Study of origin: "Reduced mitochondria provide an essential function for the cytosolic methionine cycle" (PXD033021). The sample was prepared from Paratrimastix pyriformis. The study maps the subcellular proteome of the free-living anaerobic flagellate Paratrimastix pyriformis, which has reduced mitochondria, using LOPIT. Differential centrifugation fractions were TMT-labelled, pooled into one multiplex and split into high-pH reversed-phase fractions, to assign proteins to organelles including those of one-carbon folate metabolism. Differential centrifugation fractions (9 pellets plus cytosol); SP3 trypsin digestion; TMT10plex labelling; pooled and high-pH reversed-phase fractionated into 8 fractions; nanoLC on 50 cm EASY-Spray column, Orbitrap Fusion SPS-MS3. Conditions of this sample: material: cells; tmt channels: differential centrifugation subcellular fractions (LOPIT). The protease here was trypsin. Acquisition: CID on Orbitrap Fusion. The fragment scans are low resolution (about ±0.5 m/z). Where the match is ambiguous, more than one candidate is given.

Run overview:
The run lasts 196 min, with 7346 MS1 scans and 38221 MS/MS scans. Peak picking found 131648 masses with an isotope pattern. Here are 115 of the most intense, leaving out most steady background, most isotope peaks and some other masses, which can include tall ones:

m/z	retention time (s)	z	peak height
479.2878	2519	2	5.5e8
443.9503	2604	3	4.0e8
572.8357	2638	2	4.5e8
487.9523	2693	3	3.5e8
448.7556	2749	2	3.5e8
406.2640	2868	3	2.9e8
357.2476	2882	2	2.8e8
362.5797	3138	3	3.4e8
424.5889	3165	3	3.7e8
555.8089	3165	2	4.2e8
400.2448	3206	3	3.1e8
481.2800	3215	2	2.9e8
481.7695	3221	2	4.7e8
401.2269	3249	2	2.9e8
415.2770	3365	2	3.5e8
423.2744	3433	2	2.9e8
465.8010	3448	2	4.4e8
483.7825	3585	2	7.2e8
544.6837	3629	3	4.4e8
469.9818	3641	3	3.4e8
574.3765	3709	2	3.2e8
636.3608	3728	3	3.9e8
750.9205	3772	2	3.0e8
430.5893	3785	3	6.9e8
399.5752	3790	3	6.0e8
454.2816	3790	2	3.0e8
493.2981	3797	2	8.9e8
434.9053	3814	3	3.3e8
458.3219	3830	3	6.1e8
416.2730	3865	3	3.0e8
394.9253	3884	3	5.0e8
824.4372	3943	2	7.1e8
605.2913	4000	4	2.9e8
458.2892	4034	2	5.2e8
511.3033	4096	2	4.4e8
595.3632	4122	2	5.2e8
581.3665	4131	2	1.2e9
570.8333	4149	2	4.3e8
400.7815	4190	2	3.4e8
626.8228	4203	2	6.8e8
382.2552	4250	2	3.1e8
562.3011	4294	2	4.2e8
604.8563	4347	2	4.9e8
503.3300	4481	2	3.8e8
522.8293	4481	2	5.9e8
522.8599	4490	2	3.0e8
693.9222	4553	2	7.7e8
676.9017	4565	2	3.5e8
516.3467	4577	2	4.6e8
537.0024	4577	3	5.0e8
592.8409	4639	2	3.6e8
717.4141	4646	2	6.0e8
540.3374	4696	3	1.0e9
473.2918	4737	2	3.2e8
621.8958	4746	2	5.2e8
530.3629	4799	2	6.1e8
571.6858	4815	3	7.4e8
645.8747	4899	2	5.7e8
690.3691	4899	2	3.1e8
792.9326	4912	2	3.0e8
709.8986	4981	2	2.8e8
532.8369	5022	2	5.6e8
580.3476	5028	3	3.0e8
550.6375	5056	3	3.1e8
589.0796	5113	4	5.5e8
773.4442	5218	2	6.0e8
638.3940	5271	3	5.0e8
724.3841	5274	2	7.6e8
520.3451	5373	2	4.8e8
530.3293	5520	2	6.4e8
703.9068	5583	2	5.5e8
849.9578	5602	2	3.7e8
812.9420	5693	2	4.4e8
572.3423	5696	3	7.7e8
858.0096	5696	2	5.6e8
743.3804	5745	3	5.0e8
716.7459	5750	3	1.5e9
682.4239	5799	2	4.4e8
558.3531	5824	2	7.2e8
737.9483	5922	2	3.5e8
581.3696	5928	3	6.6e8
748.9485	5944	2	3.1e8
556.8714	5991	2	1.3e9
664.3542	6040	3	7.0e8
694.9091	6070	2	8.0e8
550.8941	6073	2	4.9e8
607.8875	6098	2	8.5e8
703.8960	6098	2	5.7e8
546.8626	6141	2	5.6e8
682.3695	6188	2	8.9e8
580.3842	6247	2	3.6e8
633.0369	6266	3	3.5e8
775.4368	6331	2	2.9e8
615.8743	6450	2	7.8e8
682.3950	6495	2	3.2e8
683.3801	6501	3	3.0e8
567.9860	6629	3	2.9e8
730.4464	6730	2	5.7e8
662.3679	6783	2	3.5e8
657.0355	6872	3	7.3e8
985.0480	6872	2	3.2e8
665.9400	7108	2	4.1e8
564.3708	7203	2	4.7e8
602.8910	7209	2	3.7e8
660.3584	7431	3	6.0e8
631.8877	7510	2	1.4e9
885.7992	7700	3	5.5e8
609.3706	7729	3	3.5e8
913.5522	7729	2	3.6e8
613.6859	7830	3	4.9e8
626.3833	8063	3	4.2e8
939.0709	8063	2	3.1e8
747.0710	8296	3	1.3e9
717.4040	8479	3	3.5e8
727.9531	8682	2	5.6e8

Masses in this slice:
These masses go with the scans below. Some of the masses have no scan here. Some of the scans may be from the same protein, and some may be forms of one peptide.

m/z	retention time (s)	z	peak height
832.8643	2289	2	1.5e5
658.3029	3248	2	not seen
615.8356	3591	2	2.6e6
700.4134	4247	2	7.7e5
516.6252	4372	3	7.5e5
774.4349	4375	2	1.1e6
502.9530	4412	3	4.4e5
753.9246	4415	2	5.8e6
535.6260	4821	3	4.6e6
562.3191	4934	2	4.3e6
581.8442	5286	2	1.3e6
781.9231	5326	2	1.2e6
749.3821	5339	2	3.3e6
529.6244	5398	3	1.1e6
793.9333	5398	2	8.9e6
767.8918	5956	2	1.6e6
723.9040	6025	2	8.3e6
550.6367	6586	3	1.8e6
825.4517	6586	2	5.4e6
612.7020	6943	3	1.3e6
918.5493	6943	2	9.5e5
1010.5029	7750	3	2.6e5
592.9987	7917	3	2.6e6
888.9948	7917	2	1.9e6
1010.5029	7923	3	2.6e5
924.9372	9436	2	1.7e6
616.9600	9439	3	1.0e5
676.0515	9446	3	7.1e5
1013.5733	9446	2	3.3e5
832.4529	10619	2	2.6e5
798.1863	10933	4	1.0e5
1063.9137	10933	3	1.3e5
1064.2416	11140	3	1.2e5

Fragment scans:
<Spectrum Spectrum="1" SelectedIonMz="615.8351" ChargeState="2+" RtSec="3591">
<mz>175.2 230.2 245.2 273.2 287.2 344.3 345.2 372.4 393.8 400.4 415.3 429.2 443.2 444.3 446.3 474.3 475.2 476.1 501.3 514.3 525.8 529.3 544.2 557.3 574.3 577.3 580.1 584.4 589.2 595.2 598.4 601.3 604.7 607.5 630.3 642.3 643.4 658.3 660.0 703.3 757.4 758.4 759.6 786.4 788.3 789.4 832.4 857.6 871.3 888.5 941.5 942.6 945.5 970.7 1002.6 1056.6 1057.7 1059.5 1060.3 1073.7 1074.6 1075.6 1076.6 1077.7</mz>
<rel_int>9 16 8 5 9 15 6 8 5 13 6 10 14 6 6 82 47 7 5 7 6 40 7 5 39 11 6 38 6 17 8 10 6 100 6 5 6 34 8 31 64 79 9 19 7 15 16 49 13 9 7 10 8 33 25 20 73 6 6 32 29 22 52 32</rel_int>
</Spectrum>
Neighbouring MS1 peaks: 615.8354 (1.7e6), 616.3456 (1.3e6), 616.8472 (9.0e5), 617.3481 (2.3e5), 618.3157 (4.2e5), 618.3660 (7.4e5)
Marked peaks:
| m/z | ion |
|---|---|
| 474.3 | y4 |
| 757.4 | b5 |
| 1056.6 | b8 |
| 344.3 | b1 |
| 443.2 | b2 |
| 175.2 | y1 |
| 788.3 | y7 |
| 514.3 | b3 |
| 941.5 | b7 |
| 589.2 | y5 |
| 415.3 | a2 |
| 642.3 | b4 |
| 273.2 | y2-17 |
Peptide call: [TMT6plex]-NVAQDIADR (80%)

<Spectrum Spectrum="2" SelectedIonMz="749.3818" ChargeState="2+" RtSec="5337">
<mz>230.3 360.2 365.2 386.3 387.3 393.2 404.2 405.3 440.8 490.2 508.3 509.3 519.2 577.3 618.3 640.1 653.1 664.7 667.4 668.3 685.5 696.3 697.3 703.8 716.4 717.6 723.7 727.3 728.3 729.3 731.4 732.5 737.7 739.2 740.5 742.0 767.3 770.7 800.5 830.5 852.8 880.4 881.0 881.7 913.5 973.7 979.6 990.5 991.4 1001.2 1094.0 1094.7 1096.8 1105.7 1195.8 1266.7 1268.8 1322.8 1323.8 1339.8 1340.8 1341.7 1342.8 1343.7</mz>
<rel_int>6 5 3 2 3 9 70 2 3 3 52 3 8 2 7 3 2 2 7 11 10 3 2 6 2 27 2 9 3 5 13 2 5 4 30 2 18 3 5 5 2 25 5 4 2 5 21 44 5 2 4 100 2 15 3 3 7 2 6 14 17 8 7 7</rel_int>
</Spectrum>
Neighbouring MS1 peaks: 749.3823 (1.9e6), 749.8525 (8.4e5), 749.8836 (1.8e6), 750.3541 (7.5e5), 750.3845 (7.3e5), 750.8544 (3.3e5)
Marked peaks:
| m/z | ion |
|---|---|
| 1094.7 | b7 |
| 404.2 | y4 |
| 508.3 | b2 |
| 990.5 | y9 |
| 740.5 | parent-18^2 |
| 880.4 | b5 |
| 979.6 | b6 |
| 767.3 | b4 |
| 1105.7 | y10 |
| 731.4 | y7 |
| 668.3 | b3 |
| 393.2 | b1 |
| 519.2 | y5 |
| 618.3 | y6 |
| 1323.8 | b10 |
| 991.4 | y9 iso1 |
| 830.5 | y8 |
| 490.2 | b2-18 |
| 365.2 | a1 |
| 1266.7 | b9 |
| 509.3 | b2 iso1 |
| 405.3 | y4 iso1 |
| 732.5 | y7 iso1 |
Peptide call: [TMT6plex]-YDC[Carbamidomethyl]VLVDTAGR (99%)

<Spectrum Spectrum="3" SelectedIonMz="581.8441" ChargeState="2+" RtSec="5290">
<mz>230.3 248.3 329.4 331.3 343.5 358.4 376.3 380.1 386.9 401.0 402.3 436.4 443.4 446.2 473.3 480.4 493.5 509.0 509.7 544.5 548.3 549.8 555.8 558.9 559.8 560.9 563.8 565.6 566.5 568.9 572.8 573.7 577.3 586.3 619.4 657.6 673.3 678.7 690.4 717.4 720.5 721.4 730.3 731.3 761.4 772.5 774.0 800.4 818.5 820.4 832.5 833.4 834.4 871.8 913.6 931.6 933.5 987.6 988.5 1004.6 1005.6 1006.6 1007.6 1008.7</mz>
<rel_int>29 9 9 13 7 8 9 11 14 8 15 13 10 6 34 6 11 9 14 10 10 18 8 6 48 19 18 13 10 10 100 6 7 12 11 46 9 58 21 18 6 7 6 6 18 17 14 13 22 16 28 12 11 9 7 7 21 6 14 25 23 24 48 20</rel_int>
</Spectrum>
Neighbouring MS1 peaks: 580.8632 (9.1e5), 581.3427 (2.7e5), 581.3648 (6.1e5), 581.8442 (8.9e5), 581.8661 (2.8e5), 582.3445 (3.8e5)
Marked peaks:
| m/z | ion |
|---|---|
| 572.8 | parent-18^2 |
| 473.3 | b3 |
| 832.5 | y8 |
| 818.5 | b6 |
| 690.4 | y6 |
| 717.4 | b5 |
| 761.4 | y7 |
| 402.3 | b2 |
| 988.5 | b8 |
| 800.4 | b6-18 |
| 331.3 | b1 |
| 586.3 | b4 |
| 833.4 | y8 iso1 |
| 673.3 | y6-17 |
| 931.6 | b7 |
| 913.6 | b7-18 |
| 577.3 | y5 |
| 446.2 | y4 |
Peptide call: [TMT6plex]-TAALMTLGR (99%)

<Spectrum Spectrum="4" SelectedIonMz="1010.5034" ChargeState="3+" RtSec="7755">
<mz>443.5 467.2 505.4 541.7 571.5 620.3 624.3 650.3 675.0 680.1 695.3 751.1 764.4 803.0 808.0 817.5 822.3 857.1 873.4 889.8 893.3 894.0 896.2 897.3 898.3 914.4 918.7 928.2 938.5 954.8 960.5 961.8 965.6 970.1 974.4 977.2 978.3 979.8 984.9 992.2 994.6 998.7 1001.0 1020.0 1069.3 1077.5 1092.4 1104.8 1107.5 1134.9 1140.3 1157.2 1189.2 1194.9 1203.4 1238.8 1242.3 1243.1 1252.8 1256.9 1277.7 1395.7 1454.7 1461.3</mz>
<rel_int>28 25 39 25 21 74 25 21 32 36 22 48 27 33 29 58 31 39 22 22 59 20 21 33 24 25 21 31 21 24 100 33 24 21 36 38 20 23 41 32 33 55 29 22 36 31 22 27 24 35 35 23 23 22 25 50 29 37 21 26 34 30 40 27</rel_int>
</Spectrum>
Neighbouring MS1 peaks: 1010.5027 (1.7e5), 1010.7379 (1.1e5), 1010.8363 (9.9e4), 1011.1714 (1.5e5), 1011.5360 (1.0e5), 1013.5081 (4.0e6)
Marked peaks:
| m/z | ion |
|---|---|
| 620.3 | y3 |
| 893.3 | y6 |
| 1238.8 | b9 |
| 751.1 | y4 |
| 1454.7 | b11 |
| 505.4 | y2 |
| 977.2 | b15^2 |
| 1069.3 | b17^2 |
| 1140.3 | b19^2 |
| 822.3 | y5 |
| 1077.5 | y8 |
| 1104.8 | b18^2 |
Peptide call: [TMT6plex]-GYGFIELNDESQQQNAIAAMN[Deamidated]EK[TMT6plex] (90%)

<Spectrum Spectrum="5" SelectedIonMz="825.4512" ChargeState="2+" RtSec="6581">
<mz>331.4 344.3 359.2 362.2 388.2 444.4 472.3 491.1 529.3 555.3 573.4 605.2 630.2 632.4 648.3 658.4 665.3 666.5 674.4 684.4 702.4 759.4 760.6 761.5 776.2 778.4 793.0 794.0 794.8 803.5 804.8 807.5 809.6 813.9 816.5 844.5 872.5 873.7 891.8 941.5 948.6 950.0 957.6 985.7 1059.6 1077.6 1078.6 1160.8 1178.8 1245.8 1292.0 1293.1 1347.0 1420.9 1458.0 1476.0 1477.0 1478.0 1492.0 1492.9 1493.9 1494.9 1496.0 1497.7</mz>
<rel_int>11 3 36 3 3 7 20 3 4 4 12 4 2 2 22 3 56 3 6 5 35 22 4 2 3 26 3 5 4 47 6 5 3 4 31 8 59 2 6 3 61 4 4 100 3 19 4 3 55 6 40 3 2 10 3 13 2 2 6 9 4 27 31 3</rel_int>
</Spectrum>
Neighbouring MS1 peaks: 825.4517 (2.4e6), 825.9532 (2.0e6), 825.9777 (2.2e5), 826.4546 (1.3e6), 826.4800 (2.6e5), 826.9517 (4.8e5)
Marked peaks:
| m/z | ion |
|---|---|
| 985.7 | b7 |
| 948.6 | y8 |
| 872.5 | b6 |
| 665.3 | y5 |
| 1178.8 | y10 |
| 1292.0 | y11 |
| 359.2 | b1 |
| 702.4 | b4 |
| 816.5 | parent-18^2 |
| 778.4 | y6 |
| 759.4 | b5 |
| 648.3 | y5-17 |
| 472.3 | b2 |
| 1077.6 | y9 |
| 1476.0 | b11 |
| 573.4 | b3 |
| 331.4 | a1 |
| 844.5 | a6 |
| 444.4 | a2 |
| 674.4 | a4 |
| 1245.8 | b9 |
| 684.4 | b4-18 |
| 555.3 | b3-18 |
| 957.6 | a7 |
| 1078.6 | y9 iso1 |
| 388.2 | y3-17 |
| 1458.0 | b11-18 |
| 1293.1 | y11 iso1 |
| 1160.8 | y10-18 |
| 1059.6 | y9-18 |
| 1347.0 | b10 |
| 873.7 | b6 iso1 |
| 1477.0 | b11 iso1 |
Peptide call: [TMT6plex]-EITEGLLPYTER (99%)

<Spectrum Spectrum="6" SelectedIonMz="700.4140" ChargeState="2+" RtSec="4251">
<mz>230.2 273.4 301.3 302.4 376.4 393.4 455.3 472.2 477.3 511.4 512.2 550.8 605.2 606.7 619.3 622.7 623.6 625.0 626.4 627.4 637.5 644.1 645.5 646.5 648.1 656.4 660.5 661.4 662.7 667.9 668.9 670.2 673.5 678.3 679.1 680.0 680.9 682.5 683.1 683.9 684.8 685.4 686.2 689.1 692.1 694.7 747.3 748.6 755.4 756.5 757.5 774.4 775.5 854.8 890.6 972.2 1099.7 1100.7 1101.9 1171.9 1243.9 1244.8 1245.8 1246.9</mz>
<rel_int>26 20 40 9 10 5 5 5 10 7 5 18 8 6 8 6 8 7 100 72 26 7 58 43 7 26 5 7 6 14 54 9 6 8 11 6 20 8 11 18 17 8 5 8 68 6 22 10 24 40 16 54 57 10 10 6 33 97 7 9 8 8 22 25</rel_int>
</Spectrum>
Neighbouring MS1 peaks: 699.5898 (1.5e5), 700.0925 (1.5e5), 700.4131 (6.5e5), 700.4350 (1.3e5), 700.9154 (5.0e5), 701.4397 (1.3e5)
Marked peaks:
| m/z | ion |
|---|---|
| 626.4 | b4 |
| 645.5 | y4 |
| 774.4 | y5 |
| 301.3 | b1 |
| 1099.7 | y8 |
| 755.4 | b5 |
| 273.4 | a1 |
| 477.3 | y2 |
| 376.4 | y1 |
| 511.4 | b3 |
Peptide call: [TMT6plex]-APLDEPATK[TMT6plex] (99%)

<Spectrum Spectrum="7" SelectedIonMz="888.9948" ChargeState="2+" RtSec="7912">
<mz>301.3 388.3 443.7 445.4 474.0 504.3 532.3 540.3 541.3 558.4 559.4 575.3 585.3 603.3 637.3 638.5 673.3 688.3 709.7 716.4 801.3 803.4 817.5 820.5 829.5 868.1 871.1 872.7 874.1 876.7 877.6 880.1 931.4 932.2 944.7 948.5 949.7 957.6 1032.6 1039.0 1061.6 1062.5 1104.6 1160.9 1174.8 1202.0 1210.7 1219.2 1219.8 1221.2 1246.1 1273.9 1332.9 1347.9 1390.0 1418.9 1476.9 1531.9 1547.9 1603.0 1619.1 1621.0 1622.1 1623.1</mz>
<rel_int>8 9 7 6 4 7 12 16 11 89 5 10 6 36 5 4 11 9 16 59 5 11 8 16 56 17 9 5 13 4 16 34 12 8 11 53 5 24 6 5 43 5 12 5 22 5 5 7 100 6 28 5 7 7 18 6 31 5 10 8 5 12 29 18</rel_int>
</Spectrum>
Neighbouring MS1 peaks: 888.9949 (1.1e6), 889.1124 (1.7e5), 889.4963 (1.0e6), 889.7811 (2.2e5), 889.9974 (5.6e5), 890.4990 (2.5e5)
Marked peaks:
| m/z | ion |
|---|---|
| 1219.8 | b11 |
| 558.4 | y5 |
| 716.4 | b6 |
| 829.5 | b7 |
| 948.5 | y9 |
| 1061.6 | y10 |
| 603.3 | b5 |
| 880.1 | parent-18^2 |
| 1476.9 | y15 |
| 957.6 | b9 |
| 1174.8 | y11 |
| 1390.0 | y14 |
| 540.3 | y5-18 |
| 820.5 | y7 |
| 931.4 | y9-17 |
| 1104.6 | b10 |
| 532.3 | b4 |
| 673.3 | y6 |
| 803.4 | y7-17 |
| 575.3 | a5 |
| 388.3 | b2 |
| 301.3 | b1 |
| 1603.0 | b15 |
| 1347.9 | b12 |
| 1332.9 | y13 |
| 504.3 | a4 |
| 1418.9 | b13 |
| 445.4 | b3 |
| 585.3 | b5-18 |
| 1531.9 | b14 |
| 559.4 | y5 iso1 |
| 1062.5 | y10 iso1 |
| 949.7 | y9 iso1 |
Peptide call: [TMT6plex]-ASGSALLGAFDQALAR (99%)

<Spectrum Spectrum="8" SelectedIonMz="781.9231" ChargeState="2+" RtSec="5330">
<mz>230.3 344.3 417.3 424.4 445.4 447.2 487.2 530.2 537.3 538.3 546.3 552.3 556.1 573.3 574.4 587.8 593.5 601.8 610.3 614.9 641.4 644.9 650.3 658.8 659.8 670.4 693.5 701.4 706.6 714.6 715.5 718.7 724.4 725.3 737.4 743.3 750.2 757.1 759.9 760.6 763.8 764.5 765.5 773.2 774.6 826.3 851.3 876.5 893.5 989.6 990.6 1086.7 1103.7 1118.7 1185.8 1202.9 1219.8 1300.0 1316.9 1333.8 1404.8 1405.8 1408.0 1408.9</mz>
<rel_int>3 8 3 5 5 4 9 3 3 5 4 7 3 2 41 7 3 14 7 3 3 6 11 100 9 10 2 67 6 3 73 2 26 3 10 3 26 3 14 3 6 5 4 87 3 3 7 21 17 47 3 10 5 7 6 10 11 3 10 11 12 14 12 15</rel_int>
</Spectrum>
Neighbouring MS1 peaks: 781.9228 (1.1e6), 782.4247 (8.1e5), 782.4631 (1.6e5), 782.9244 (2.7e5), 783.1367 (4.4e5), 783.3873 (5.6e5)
Marked peaks:
| m/z | ion |
|---|---|
| 658.8 | b9^2 |
| 773.2 | parent-18^2 |
| 715.5 | b10^2 |
| 989.6 | y8 |
| 574.4 | b3 |
| 876.5 | b5-17 |
| 893.5 | b5 |
| 1219.8 | y10 |
| 670.4 | y6 |
| 1202.9 | b8 |
| 1086.7 | b7-17 |
| 1316.9 | b9 |
| 737.4 | b4 |
| 1118.7 | y9 |
| 1185.8 | b8-17 |
| 445.4 | b2 |
| 1103.7 | b7 |
| 546.3 | a3 |
| 417.3 | a2 |
| 573.3 | y5 |
Peptide call: [TMT6plex]-NTEYRPIVNID (99%)

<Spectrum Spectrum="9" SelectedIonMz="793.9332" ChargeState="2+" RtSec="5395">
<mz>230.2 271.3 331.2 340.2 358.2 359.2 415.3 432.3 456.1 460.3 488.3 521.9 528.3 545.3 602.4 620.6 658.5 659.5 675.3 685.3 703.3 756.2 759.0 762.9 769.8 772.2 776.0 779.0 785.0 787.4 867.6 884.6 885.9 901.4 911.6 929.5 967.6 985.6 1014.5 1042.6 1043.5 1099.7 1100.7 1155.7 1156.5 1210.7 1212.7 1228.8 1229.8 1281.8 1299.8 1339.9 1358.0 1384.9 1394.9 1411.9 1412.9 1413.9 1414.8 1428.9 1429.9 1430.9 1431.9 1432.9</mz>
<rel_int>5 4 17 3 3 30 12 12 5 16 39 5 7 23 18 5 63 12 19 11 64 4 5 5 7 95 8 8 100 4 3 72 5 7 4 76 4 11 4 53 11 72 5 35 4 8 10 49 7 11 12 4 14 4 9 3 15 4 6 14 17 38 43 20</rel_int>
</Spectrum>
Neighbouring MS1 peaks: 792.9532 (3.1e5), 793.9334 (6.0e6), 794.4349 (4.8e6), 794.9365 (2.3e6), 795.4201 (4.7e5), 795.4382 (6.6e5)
Marked peaks:
| m/z | ion |
|---|---|
| 785.0 | parent-18^2 |
| 929.5 | b7 |
| 884.6 | y8 |
| 1099.7 | y11 |
| 703.3 | b5 |
| 658.5 | y6 |
| 1042.6 | y10 or b8 |
| 1228.8 | y12 |
| 488.3 | b2 |
| 1155.7 | b9 |
| 359.2 | b1 |
| 545.3 | b3 or y5 |
| 602.4 | b4 |
| 331.2 | a1 |
| 460.3 | a2 |
| 1412.9 | b12 |
| 1299.8 | b11 |
| 659.5 | y6 iso1 |
| 415.3 | y4-17 |
| 432.3 | y4 |
| 1281.8 | b11-18 |
| 985.6 | y9 |
| 685.3 | b5-18 |
| 1212.7 | b10 |
| 1394.9 | b12-18 |
| 1210.7 | y12-18 |
| 901.4 | a7 |
| 1229.8 | y12 iso1 |
| 521.9 | y10^2 |
| 1100.7 | y11 iso1 |
| 1014.5 | a8 |
| 271.3 | y2-17 |
| 1413.9 | b12 iso1 |
| 911.6 | b7-18 |
| 967.6 | y9-18 |
| 787.4 | y7 |
| 867.6 | y8-17 |
| 358.2 | y3-17 |
Peptide call: [TMT6plex]-EEGGTPEIIGSIR (99%)

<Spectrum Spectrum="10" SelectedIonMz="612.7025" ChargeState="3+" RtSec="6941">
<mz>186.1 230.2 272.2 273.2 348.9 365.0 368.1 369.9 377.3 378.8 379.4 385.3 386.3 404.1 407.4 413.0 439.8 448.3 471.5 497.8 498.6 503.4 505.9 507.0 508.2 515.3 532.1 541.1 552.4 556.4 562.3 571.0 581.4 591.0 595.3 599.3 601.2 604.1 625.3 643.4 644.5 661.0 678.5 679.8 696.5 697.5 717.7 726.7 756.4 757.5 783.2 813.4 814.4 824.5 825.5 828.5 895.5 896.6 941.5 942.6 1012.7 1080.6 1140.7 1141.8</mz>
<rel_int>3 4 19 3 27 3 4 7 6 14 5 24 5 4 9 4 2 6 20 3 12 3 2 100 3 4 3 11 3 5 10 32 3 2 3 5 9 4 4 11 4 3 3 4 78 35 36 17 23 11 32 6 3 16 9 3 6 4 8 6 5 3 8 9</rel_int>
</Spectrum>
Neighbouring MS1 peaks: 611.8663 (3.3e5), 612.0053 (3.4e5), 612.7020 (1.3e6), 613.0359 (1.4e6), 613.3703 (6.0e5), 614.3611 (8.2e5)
Marked peaks:
| m/z | ion |
|---|---|
| 507.0 | b8^2 |
| 696.5 | y6 |
| 717.7 | b12-18^2 |
| 697.5 | y6 iso1 |
| 571.0 | b9^2 |
| 783.2 | b13^2 |
| 348.9 | y6^2 |
| 385.3 | y3 |
| 756.4 | b5 |
| 471.5 | b7^2 |
| 272.2 | y2 |
| 726.7 | b12^2 |
| 824.5 | y7 |
| 378.8 | b5^2 |
| 643.4 | b4 |
| 541.1 | y10^2 |
| 757.5 | b5 iso1 |
| 825.5 | y7 iso1 |
| 407.4 | b6^2 |
| 1140.7 | b9 |
| 941.5 | b7 |
| 448.3 | y8^2 |
| 813.4 | b6 |
| 942.6 | b7 iso1 |
| 895.5 | y8 |
| 386.3 | y3 iso1 |
| 1012.7 | b8 |
| 556.4 | b3 |
| 625.3 | b4-18 |
| 896.6 | y8 iso1 |
| 644.5 | b4 iso1 |
| 814.4 | b6 iso1 |
| 678.5 | y6-18 |
| 661.0 | b11-18^2 |
| 497.8 | b8-18^2 |
| 581.4 | y5-18 |
| 1080.6 | y10 |
Peptide call: [TMT6plex]-VLNSIGQAQPTLLPR (99%)

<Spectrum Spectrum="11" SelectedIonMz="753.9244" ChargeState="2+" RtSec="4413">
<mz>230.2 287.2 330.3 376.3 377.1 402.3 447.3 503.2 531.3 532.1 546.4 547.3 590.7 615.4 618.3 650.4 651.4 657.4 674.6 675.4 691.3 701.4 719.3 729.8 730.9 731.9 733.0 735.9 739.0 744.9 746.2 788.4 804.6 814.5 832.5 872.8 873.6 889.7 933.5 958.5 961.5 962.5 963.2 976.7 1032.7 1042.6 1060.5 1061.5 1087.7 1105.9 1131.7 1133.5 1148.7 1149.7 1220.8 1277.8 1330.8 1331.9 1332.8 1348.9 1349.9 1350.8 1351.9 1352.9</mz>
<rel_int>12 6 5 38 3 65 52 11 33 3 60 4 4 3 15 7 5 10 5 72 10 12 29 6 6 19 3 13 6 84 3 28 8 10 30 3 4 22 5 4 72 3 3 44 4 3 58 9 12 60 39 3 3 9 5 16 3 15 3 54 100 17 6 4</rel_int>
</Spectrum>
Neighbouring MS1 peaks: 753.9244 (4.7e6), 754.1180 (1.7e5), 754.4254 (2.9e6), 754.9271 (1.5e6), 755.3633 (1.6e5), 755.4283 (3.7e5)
Marked peaks:
| m/z | ion |
|---|---|
| 744.9 | parent-18^2 |
| 961.5 | b7 |
| 675.4 | y4 |
| 402.3 | b2 |
| 546.4 | y3 |
| 1060.5 | b8 |
| 447.3 | y2 |
| 976.7 | y7 |
| 1131.7 | b9 |
| 376.3 | y1 |
| 531.3 | b3 |
| 832.5 | b6 |
| 719.3 | b5 |
| 788.4 | y5 |
| 889.7 | y6 |
| 618.3 | b4 |
| 701.4 | b5-18 |
| 1087.7 | y8-18 |
| 503.2 | a3 |
| 657.4 | y4-18 |
| 814.5 | b6-18 |
| 1061.5 | b8 iso1 |
| 287.2 | b1 |
| 933.5 | a7 |
| 1220.8 | y9 |
| 547.3 | y3 iso1 |
| 958.5 | y7-18 |
| 377.1 | y1 iso1 |
| 532.1 | b3 iso1 |
| 1042.6 | b8-18 |
| 962.5 | b7 iso1 |
Peptide call: [TMT6plex]-GDESTIEVAK[TMT6plex] (99%)

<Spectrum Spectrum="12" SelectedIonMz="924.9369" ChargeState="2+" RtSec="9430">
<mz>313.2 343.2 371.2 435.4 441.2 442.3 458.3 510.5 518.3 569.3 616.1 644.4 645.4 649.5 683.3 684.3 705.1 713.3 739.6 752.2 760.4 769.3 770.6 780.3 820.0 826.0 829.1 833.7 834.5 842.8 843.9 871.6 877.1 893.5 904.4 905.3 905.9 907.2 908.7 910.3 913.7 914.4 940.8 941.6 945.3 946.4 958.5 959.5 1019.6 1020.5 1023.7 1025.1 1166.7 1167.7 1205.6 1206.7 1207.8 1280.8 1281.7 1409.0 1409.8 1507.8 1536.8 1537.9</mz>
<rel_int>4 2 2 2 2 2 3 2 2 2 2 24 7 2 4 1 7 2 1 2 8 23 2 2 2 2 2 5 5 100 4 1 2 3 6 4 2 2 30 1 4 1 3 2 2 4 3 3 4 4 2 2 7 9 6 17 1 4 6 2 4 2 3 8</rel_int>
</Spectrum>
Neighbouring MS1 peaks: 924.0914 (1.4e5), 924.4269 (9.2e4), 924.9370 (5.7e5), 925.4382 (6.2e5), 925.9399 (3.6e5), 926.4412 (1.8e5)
Marked peaks:
| m/z | ion |
|---|---|
| 644.4 | b4 |
| 645.4 | b4 iso1 |
| 1166.7 | b8 |
| 904.4 | b6 |
| 1205.6 | y9 |
| 683.3 | y5 |
| 313.2 | y2 |
| 1019.6 | b7 |
| 905.3 | b6 iso1 |
| 1536.8 | b11 |
| 458.3 | b2 |
| 441.2 | y3 |
| 343.2 | b1 |
| 569.3 | y4 |
| 684.3 | y5 iso1 |
Peptide call: [TMT6plex]-IDGEPYDFNQQFF (90%)

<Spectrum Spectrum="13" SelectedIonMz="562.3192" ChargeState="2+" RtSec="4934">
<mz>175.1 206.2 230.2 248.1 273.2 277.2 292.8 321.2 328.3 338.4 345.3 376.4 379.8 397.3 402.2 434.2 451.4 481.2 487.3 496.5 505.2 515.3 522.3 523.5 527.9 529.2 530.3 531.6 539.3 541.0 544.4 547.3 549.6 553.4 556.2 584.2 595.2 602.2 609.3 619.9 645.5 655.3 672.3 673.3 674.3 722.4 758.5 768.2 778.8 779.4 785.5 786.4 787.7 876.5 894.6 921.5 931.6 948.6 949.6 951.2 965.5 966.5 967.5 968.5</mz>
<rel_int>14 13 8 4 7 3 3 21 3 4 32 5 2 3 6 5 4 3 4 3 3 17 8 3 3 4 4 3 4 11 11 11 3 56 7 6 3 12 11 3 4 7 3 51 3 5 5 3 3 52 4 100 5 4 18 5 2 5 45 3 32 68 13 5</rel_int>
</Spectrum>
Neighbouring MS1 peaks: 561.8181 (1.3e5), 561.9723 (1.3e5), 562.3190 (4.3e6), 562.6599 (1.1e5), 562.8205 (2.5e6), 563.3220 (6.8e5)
Marked peaks:
| m/z | ion |
|---|---|
| 786.4 | b6 |
| 553.4 | parent-18^2 |
| 779.4 | y7 |
| 673.3 | b5 |
| 949.6 | b7 |
| 345.3 | b1 |
| 321.2 | y2-17 |
| 515.3 | b3 |
| 175.1 | y1 |
| 602.2 | b4 |
| 609.3 | y5 |
| 522.3 | y4 |
| 655.3 | b5-18 |
| 402.2 | b2 |
| 584.2 | b4-18 |
| 921.5 | a7 |
| 758.5 | a6 |
| 434.2 | y3-17 |
| 722.4 | y6 |
| 451.4 | y3 |
| 487.3 | a3 |
| 674.3 | b5 iso1 |
| 523.5 | y4 iso1 |
| 931.6 | b7-18 |
Peptide call: [TMT6plex]-DGLSALYR (99%)

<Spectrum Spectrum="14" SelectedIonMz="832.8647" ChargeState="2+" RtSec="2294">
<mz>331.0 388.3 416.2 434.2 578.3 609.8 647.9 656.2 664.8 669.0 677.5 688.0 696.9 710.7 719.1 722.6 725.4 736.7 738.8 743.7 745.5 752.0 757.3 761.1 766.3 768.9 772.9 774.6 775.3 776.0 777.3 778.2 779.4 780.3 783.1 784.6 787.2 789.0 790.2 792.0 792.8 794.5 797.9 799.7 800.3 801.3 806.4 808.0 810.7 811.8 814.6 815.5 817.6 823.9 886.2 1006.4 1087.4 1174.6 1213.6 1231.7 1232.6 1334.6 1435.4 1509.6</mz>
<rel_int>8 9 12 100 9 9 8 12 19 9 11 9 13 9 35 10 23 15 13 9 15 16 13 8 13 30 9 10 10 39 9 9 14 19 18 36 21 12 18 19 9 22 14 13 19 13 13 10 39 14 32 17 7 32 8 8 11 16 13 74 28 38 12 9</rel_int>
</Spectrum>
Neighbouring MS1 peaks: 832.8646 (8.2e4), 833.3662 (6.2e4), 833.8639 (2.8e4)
Marked peaks:
| m/z | ion |
|---|---|
| 434.2 | y4 |
| 1231.7 | b8 |
| 1334.6 | y11 |
| 823.9 | parent-18^2 |
| 1232.6 | b8 iso1 |
| 1174.6 | y10 |
| 1213.6 | b8-18 |
| 1087.4 | y9 |
| 677.5 | y6 |
| 578.3 | b3 |
Peptide call: [TMT6plex]-TC[Carbamidomethyl]SSYC[Carbamidomethyl]QDGTTR (90%)

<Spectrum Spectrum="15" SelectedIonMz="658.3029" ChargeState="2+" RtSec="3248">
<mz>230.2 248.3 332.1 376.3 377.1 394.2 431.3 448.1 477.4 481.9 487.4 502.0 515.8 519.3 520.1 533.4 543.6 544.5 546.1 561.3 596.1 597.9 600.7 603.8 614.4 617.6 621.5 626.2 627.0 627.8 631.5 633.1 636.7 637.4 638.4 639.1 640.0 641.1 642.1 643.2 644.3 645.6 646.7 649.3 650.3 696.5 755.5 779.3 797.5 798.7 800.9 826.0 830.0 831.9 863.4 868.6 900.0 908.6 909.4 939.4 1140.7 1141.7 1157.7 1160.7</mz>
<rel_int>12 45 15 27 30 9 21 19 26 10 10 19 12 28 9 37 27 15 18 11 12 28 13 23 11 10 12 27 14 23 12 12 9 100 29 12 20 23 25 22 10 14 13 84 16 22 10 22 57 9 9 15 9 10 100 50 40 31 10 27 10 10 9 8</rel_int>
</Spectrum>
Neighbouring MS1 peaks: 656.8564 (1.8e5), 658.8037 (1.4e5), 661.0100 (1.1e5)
Marked peaks:
| m/z | ion |
|---|---|
| 637.4 | y3 |
| 649.3 | parent-18^2 |
| 797.5 | y4 |
| 868.6 | y5 |
| 377.1 | b3 |
| 638.4 | y3 iso1 |
| 519.3 | b5 |
| 939.4 | y6 |
| 376.3 | y1 |
| 477.4 | y2 |
| 230.2 | b2 |
| 798.7 | y4 iso1 |
| 520.1 | b5 iso1 |
Peptide call: DNFAAC[Carbamidomethyl]C[Carbamidomethyl]TK[TMT6plex] (99%)

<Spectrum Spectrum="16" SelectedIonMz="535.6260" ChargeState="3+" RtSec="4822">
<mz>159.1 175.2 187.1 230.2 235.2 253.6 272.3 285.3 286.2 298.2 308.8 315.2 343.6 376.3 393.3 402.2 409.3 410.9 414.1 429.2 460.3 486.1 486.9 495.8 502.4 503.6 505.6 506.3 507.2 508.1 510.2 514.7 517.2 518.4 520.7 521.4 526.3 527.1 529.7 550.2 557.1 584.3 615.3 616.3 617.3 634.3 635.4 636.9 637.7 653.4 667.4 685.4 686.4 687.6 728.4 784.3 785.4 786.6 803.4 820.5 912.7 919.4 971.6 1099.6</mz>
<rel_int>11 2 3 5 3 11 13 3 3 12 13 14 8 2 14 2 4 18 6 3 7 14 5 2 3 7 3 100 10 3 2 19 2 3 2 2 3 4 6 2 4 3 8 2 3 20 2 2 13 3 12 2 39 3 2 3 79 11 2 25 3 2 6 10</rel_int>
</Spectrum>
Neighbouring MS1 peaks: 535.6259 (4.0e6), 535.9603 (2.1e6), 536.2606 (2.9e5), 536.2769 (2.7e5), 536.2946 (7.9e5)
Marked peaks:
| m/z | ion |
|---|---|
| 506.3 | y4 |
| 785.4 | b5 |
| 686.4 | b4 |
| 820.5 | y6 |
| 634.3 | y5 |
| 410.9 | y6^2 |
| 486.1 | b6^2 |
| 393.3 | b5^2 |
| 272.3 | y2 |
| 667.4 | b9^2 |
| 253.6 | y4^2 |
| 159.1 | immonium W |
| 786.6 | b5 iso1 |
| 1099.6 | b7 |
| 507.2 | y4 iso1 |
| 615.3 | b3 |
| 460.3 | y7^2 |
| 971.6 | b6 |
| 409.3 | y3 |
| 429.2 | b2 |
| 617.3 | y5-17 |
| 175.2 | y1 |
| 919.4 | y7 |
| 635.4 | y5 iso1 |
| 495.8 | y8^2 |
| 616.3 | b3 iso1 |
Peptide call: [TMT6plex]-QAWAVWQPHPR (99%)

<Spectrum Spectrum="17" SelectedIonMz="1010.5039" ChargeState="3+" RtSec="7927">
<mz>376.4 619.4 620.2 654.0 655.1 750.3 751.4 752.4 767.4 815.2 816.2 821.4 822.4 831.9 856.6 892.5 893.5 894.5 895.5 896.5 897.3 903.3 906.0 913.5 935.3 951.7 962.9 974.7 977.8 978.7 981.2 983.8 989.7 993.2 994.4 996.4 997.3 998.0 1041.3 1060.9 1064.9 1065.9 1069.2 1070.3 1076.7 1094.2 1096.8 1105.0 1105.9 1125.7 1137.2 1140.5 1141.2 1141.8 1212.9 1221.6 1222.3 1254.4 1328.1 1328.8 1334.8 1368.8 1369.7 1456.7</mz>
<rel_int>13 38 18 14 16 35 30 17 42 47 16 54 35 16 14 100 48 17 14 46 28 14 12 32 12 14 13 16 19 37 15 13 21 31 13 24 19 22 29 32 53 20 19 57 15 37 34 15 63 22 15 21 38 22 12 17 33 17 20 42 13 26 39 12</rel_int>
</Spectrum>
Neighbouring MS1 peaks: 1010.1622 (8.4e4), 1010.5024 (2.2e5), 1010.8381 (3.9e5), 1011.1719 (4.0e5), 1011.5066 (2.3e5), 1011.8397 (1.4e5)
Marked peaks:
| m/z | ion |
|---|---|
| 892.5 | y6 |
| 821.4 | y5 |
| 893.5 | y6 iso1 |
| 896.5 | b6 |
| 767.4 | b5 |
| 619.4 | y3 |
| 750.3 | y4 |
| 822.4 | y5 iso1 |
| 897.3 | b6 iso1 |
| 1368.8 | b10 |
| 1140.5 | b19^2 |
| 620.2 | y3 iso1 |
| 1221.6 | b9-18 |
| 831.9 | y13^2 |
| 1076.7 | y8 |
| 1105.0 | b18^2 |
| 856.6 | b13^2 |
Peptide call: [TMT6plex]-GYGFIELN[Deamidated]DESQQQNAIAAMNEK[TMT6plex] (35%); else [TMT6plex]-GYGFIELNDESQQ[Deamidated]QNAIAAMNEK[TMT6plex] (25%); else [TMT6plex]-GYGFIELNDESQ[Deamidated]QQNAIAAMNEK[TMT6plex] (15%); else [TMT6plex]-GYGFIELNDESQQQN[Deamidated]AIAAMNEK[TMT6plex] (10%)
Same sequence; the site is what is uncertain.

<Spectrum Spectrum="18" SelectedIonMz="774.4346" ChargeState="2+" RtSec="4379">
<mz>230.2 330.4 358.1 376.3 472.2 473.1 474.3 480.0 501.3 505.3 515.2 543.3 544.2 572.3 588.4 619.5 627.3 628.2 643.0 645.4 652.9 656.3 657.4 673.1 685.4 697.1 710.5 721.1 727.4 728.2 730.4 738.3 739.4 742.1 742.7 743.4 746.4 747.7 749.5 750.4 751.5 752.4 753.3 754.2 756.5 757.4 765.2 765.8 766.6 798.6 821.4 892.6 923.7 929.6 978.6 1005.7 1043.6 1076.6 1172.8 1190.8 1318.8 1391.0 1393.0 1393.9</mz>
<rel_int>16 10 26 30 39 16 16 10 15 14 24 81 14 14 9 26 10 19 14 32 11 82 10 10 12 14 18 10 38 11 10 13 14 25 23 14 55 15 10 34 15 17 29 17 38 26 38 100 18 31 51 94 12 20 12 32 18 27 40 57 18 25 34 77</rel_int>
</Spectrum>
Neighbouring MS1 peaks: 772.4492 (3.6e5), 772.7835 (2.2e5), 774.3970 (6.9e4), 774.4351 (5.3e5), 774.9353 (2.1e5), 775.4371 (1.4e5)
Marked peaks:
| m/z | ion |
|---|---|
| 765.8 | parent-18^2 |
| 892.6 | y6 |
| 656.3 | b4 |
| 543.3 | b3 |
| 1190.8 | y9 |
| 821.4 | y5 |
| 1172.8 | b9 |
| 472.2 | b2 |
| 727.4 | b5 |
| 750.4 | y4 |
| 1005.7 | y7 |
| 798.6 | b6 |
| 376.3 | y1 |
| 1076.6 | y8 |
| 619.5 | y3 |
| 358.1 | b1 |
| 515.2 | a3 |
| 929.6 | b7 |
| 710.5 | b5-17 |
| 1043.6 | b8 |
| 473.1 | b2 iso1 |
| 751.5 | y4 iso1 |
| 505.3 | y2 |
| 544.2 | b3 iso1 |
| 728.2 | b5 iso1 |
| 657.4 | b4 iso1 |
| 330.4 | a1 |
Peptide call: [TMT6plex]-QNAIAAMNEK[TMT6plex] (99%)

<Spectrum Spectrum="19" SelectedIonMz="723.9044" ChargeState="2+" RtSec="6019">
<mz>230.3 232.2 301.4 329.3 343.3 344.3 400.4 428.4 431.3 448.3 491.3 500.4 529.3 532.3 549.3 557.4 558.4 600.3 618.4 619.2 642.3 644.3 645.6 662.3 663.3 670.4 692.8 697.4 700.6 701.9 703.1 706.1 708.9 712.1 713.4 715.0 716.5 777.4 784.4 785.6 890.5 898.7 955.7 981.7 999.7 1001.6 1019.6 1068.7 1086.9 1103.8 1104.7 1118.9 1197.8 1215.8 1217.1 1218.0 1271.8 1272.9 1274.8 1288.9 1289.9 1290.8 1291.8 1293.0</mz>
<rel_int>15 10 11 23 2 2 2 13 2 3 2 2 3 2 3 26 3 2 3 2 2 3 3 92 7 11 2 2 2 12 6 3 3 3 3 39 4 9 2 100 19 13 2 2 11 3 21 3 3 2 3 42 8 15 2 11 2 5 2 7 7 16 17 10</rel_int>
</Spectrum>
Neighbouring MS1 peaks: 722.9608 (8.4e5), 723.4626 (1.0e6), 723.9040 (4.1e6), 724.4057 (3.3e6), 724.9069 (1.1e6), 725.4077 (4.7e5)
Marked peaks:
| m/z | ion |
|---|---|
| 785.6 | b5 |
| 662.3 | y6 |
| 1118.9 | y10 |
| 715.0 | parent-18^2 |
| 557.4 | b3 |
| 329.3 | b1 |
| 1019.6 | y9 |
| 890.5 | y8 |
| 1215.8 | b9 |
| 428.4 | b2 |
| 898.7 | b6 |
| 301.4 | a1 |
| 670.4 | b4 |
| 999.7 | b7 |
| 232.2 | y2 |
| 777.4 | y7 |
| 1197.8 | b9-18 |
| 663.3 | y6 iso1 |
| 1272.9 | b10 |
| 549.3 | y5 |
| 1068.7 | b8-18 |
| 644.3 | y6-18 |
| 1086.9 | b8 |
| 529.3 | a3 |
| 448.3 | y4 |
| 1001.6 | y9-18 |
| 558.4 | b3 iso1 |
| 981.7 | b7-18 |
| 400.4 | a2 |
| 532.3 | y5-17 |
| 431.3 | y4-17 |
Peptide call: [TMT6plex]-VVEIDLTSEGR (99%)

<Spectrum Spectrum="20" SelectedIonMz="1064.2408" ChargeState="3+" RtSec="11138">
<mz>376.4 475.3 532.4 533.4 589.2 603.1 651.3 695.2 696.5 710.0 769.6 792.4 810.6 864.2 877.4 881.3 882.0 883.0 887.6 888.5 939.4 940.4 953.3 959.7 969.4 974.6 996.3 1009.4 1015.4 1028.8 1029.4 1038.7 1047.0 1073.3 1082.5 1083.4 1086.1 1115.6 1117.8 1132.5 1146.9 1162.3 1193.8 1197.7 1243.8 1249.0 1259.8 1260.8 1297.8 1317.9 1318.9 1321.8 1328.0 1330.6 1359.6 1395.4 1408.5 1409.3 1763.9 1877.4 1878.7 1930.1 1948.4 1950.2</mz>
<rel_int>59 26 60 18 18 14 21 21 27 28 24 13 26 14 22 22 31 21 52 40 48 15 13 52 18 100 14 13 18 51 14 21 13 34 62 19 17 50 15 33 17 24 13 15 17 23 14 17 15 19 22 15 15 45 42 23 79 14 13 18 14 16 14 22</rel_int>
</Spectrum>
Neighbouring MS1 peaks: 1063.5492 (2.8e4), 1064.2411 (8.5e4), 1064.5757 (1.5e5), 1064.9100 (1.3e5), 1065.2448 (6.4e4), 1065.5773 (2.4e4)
Marked peaks:
| m/z | ion |
|---|---|
| 974.6 | b16^2 |
| 1408.5 | b24^2 |
| 1082.5 | b18^2 |
| 532.4 | y3 |
| 376.4 | y1 |
| 1028.8 | y7 |
| 1115.6 | y8 |
| 939.4 | b15^2 |
| 1330.6 | b22^2 |
| 1073.3 | b18-18^2 |
| 1132.5 | b8 |
| 810.6 | y5 |
| 475.3 | y2 |
| 769.6 | y12-18^2 |
| 1249.0 | b21^2 |
| 1318.9 | b10 |
| 1038.7 | b17^2 |
| 533.4 | y3 iso1 |
| 1243.8 | y9 |
| 1146.9 | b19-18^2 |
| 1930.1 | b16-18 |
| 1297.8 | y10-17 |
| 1763.9 | b14 |
| 792.4 | y5-18 |
Peptide call: [TMT6plex]-LFVAN[Deamidated]LPFSVTSEQLAQSFADYGVK[TMT6plex] (45%); else [TMT6plex]-LFVANLPFSVTSEQ[Deamidated]LAQSFADYGVK[TMT6plex] (45%)
Same sequence; the site is what is uncertain.

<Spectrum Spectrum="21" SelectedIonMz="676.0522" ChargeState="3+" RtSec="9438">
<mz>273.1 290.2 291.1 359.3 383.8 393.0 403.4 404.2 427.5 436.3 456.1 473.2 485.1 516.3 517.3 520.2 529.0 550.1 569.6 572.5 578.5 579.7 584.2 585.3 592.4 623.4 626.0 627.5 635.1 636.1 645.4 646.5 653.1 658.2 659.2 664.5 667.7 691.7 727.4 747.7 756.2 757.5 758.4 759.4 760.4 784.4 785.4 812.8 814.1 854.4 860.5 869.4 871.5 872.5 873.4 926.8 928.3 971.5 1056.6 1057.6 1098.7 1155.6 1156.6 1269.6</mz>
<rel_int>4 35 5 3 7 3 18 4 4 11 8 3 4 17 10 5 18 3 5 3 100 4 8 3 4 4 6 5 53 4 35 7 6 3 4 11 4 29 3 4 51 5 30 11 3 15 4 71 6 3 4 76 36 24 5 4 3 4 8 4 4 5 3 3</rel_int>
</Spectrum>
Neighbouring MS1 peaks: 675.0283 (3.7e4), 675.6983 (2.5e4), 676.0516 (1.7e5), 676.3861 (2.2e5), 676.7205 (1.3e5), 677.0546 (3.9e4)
Marked peaks:
| m/z | ion |
|---|---|
| 578.5 | y10^2 or b10^2 |
| 869.4 | b15^2 |
| 812.8 | b14^2 |
| 635.1 | b11^2 |
| 756.2 | b13^2 |
| 871.5 | y7 or b7 |
| 645.4 | y5 |
| 290.2 | y2 |
| 758.4 | y6 |
| 691.7 | b12^2 |
| 403.4 | y3 |
| 529.0 | b9^2 |
| 516.3 | y4 |
| 784.4 | b6 |
| 436.3 | y7^2 or b7^2 |
| 759.4 | y6 iso1 |
| 1056.6 | b9 |
| 584.2 | b4 |
| 646.5 | y5 iso1 |
| 757.5 | y14^2 |
| 1057.6 | b9 iso1 |
| 404.2 | y3 iso1 |
| 785.4 | b6 iso1 |
| 273.1 | y2-17 |
| 1098.7 | y9 |
| 359.3 | b1 |
| 585.3 | b4 iso1 |
Peptide call: [TMT6plex]-EGPASLSGQVLIELLDR (99%)

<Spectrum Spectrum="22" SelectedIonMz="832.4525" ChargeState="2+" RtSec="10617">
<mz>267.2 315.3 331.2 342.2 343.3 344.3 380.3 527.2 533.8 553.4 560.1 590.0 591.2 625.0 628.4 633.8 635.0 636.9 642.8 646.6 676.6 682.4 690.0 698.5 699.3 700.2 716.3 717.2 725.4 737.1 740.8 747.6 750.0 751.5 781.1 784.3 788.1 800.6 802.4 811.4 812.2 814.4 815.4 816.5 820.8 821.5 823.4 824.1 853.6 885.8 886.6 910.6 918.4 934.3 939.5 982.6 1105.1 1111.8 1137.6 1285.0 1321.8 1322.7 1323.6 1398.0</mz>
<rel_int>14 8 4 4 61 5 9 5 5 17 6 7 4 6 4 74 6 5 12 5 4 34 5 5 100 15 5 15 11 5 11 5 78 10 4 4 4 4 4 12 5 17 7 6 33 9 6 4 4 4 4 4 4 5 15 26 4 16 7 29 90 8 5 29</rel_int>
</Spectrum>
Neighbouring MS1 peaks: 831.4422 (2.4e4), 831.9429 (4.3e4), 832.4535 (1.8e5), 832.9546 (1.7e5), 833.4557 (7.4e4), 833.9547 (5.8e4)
Marked peaks:
| m/z | ion |
|---|---|
| 1321.8 | y11 |
| 343.3 | b1 |
| 682.4 | b4 |
| 1398.0 | b10 |
| 1285.0 | b9 |
| 982.6 | y8 |
| 553.4 | b3 |
| 1111.8 | y9 |
| 939.5 | b6 |
| 267.2 | y2 |
| 725.4 | y6 |
| 751.5 | a5 |
| 380.3 | y3 |
| 315.3 | a1 |
| 1322.7 | y11 iso1 |
| 1137.6 | b8 |
| 527.2 | y4 |
| 628.4 | y5 |
Peptide call: [TMT6plex]-IPIEPC[Carbamidomethyl]PTFITF (99%)

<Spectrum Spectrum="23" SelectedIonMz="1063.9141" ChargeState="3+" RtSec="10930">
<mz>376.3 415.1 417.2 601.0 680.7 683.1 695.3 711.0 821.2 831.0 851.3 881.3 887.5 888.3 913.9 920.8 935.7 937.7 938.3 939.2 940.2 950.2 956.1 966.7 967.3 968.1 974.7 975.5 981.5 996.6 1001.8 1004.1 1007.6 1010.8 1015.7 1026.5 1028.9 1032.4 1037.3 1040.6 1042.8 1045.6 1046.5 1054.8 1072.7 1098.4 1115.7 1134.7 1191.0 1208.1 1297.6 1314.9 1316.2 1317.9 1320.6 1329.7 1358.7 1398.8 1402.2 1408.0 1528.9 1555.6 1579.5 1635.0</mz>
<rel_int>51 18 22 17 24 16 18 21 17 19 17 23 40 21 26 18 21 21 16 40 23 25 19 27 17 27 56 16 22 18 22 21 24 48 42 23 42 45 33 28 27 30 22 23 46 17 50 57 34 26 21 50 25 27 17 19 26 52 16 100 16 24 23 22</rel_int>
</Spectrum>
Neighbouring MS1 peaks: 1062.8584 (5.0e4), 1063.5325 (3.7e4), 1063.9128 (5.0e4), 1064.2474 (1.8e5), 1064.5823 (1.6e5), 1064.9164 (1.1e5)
Marked peaks:
| m/z | ion |
|---|---|
| 1408.0 | b24^2 |
| 1398.8 | b24-18^2 |
| 376.3 | y1 |
| 1314.9 | y10 |
| 1115.7 | y8 |
| 1072.7 | b18-18^2 |
| 1028.9 | y7 or b17-18^2 |
| 887.5 | b6 |
| 1191.0 | b20^2 |
| 1317.9 | b10 |
| 966.7 | b7-18 |
| 1358.7 | b23^2 |
| 1635.0 | b13 |
| 888.3 | b6 iso1 |
| 1329.7 | b22^2 |
| 695.3 | y4 |
Peptide call: [TMT6plex]-LFVANLPFSVTSEQLAQSFADYGVK[TMT6plex] (90%)

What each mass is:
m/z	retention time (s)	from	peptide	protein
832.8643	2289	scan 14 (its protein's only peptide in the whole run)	[TMT6plex]-TC[Carbamidomethyl]SSYC[Carbamidomethyl]QDGTTR	Thiol protease aleurain (A0ABQ8UUF0) (rests on one peptide)
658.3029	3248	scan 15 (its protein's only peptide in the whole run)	DNFAAC[Carbamidomethyl]C[Carbamidomethyl]TK[TMT6plex]	Decapping nuclease (A0ABQ8UGG1) (rests on one peptide)
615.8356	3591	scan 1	[TMT6plex]-NVAQDIADR (uncertain)	Signal recognition particle receptor subunit alpha (A0ABQ8UU29), if the peptide is right
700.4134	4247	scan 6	[TMT6plex]-APLDEPATK[TMT6plex]	Ribosomal RNA-processing protein 43 (A0ABQ8UUM0)
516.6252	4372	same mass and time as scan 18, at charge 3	[TMT6plex]-QNAIAAMNEK[TMT6plex]	Glycine-rich RNA binding protein (A0ABQ8U990)
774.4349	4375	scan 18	[TMT6plex]-QNAIAAMNEK[TMT6plex]	Glycine-rich RNA binding protein (A0ABQ8U990)
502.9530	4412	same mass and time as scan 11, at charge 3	[TMT6plex]-GDESTIEVAK[TMT6plex]	Membrane carrier 3 (B0F462)
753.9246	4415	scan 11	[TMT6plex]-GDESTIEVAK[TMT6plex]	Membrane carrier 3 (B0F462)
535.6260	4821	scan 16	[TMT6plex]-QAWAVWQPHPR	Cysteine desulfurase (A0ABQ8UIG4)
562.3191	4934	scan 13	[TMT6plex]-DGLSALYR	Membrane carrier 3 (B0F462)
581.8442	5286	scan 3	[TMT6plex]-TAALMTLGR	DUF913 domain-containing protein (A0ABQ8U504)
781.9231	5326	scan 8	[TMT6plex]-NTEYRPIVNID	Large ribosomal subunit protein uL15 (A0ABQ8UV06)
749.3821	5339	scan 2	[TMT6plex]-YDC[Carbamidomethyl]VLVDTAGR	Signal recognition particle receptor subunit alpha (A0ABQ8UU29)
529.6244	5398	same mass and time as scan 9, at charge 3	[TMT6plex]-EEGGTPEIIGSIR	Cysteine desulfurase (A0ABQ8UIG4)
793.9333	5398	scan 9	[TMT6plex]-EEGGTPEIIGSIR	Cysteine desulfurase (A0ABQ8UIG4)
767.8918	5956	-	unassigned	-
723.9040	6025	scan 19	[TMT6plex]-VVEIDLTSEGR	Cysteine desulfurase (A0ABQ8UIG4)
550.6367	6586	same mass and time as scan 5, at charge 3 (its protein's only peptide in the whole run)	[TMT6plex]-EITEGLLPYTER	U3 small nucleolar RNA-associated protein 13 (A0ABQ8UGI1) (rests on one peptide)
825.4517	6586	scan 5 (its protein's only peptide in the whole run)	[TMT6plex]-EITEGLLPYTER	U3 small nucleolar RNA-associated protein 13 (A0ABQ8UGI1) (rests on one peptide)
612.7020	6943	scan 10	[TMT6plex]-VLNSIGQAQPTLLPR	DUF913 domain-containing protein (A0ABQ8U504)
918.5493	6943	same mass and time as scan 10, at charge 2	[TMT6plex]-VLNSIGQAQPTLLPR	DUF913 domain-containing protein (A0ABQ8U504)
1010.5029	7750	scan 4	[TMT6plex]-GYGFIELNDESQQQNAIAAMN[Deamidated]EK[TMT6plex]	Glycine-rich RNA binding protein (A0ABQ8U990)
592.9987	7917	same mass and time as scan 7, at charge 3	[TMT6plex]-ASGSALLGAFDQALAR	Ribosomal RNA-processing protein 42 (A0ABQ8URE8)
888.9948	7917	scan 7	[TMT6plex]-ASGSALLGAFDQALAR	Ribosomal RNA-processing protein 42 (A0ABQ8URE8)
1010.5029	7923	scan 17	[TMT6plex]-GYGFIELN[Deamidated]DESQQQNAIAAMNEK[TMT6plex] (site uncertain)	Glycine-rich RNA binding protein (A0ABQ8U990)
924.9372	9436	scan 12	[TMT6plex]-IDGEPYDFNQQFF	Signal recognition particle receptor subunit alpha (A0ABQ8UU29)
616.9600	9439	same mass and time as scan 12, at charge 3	[TMT6plex]-IDGEPYDFNQQFF	Signal recognition particle receptor subunit alpha (A0ABQ8UU29)
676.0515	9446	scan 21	[TMT6plex]-EGPASLSGQVLIELLDR	Ribosomal RNA-processing protein 42 (A0ABQ8URE8)
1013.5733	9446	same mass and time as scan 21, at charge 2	[TMT6plex]-EGPASLSGQVLIELLDR	Ribosomal RNA-processing protein 42 (A0ABQ8URE8)
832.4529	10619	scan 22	[TMT6plex]-IPIEPC[Carbamidomethyl]PTFITF	Ribosomal RNA-processing protein 42 (A0ABQ8URE8)
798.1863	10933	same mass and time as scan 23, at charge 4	[TMT6plex]-LFVANLPFSVTSEQLAQSFADYGVK[TMT6plex]	Glycine-rich RNA binding protein (A0ABQ8U990)
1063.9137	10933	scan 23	[TMT6plex]-LFVANLPFSVTSEQLAQSFADYGVK[TMT6plex]	Glycine-rich RNA binding protein (A0ABQ8U990)
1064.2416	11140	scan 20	[TMT6plex]-LFVAN[Deamidated]LPFSVTSEQLAQSFADYGVK[TMT6plex] (site uncertain)	Glycine-rich RNA binding protein (A0ABQ8U990)

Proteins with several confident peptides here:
- Scans 2 and 12: 2 peptides of Signal recognition particle receptor subunit alpha (PAPYR_1532, A0ABQ8UU29). These scans cover residues 100-112 and 615-625 of its 734 residues. Scan 1 may belong here too.
- Scans 3 and 10: 2 peptides of DUF913 domain-containing protein (PAPYR_10854, A0ABQ8U504). These scans cover residues 304-312 and 612-626 of its 715 residues.
- Scans 4, 17, 18, 20 and 23: 3 peptides of Glycine-rich RNA binding protein (PAPYR_9071, A0ABQ8U990). These scans cover residues 452-476 and 491-513 of its 547 residues.
- Scans 7, 21 and 22: 3 peptides of Ribosomal RNA-processing protein 42 (PAPYR_3831, A0ABQ8URE8). These scans cover residues 263-274, 321-337 and 340-355 of its 412 residues.
- Scans 9, 16 and 19: 3 peptides of Cysteine desulfurase (PAPYR_6160, A0ABQ8UIG4). These scans cover residues 176-186, 386-398 and 424-434 of its 590 residues.
- Scans 11 and 13: 2 peptides of Membrane carrier 3 (B0F462). These scans cover residues 54-63 and 288-295 of its 338 residues.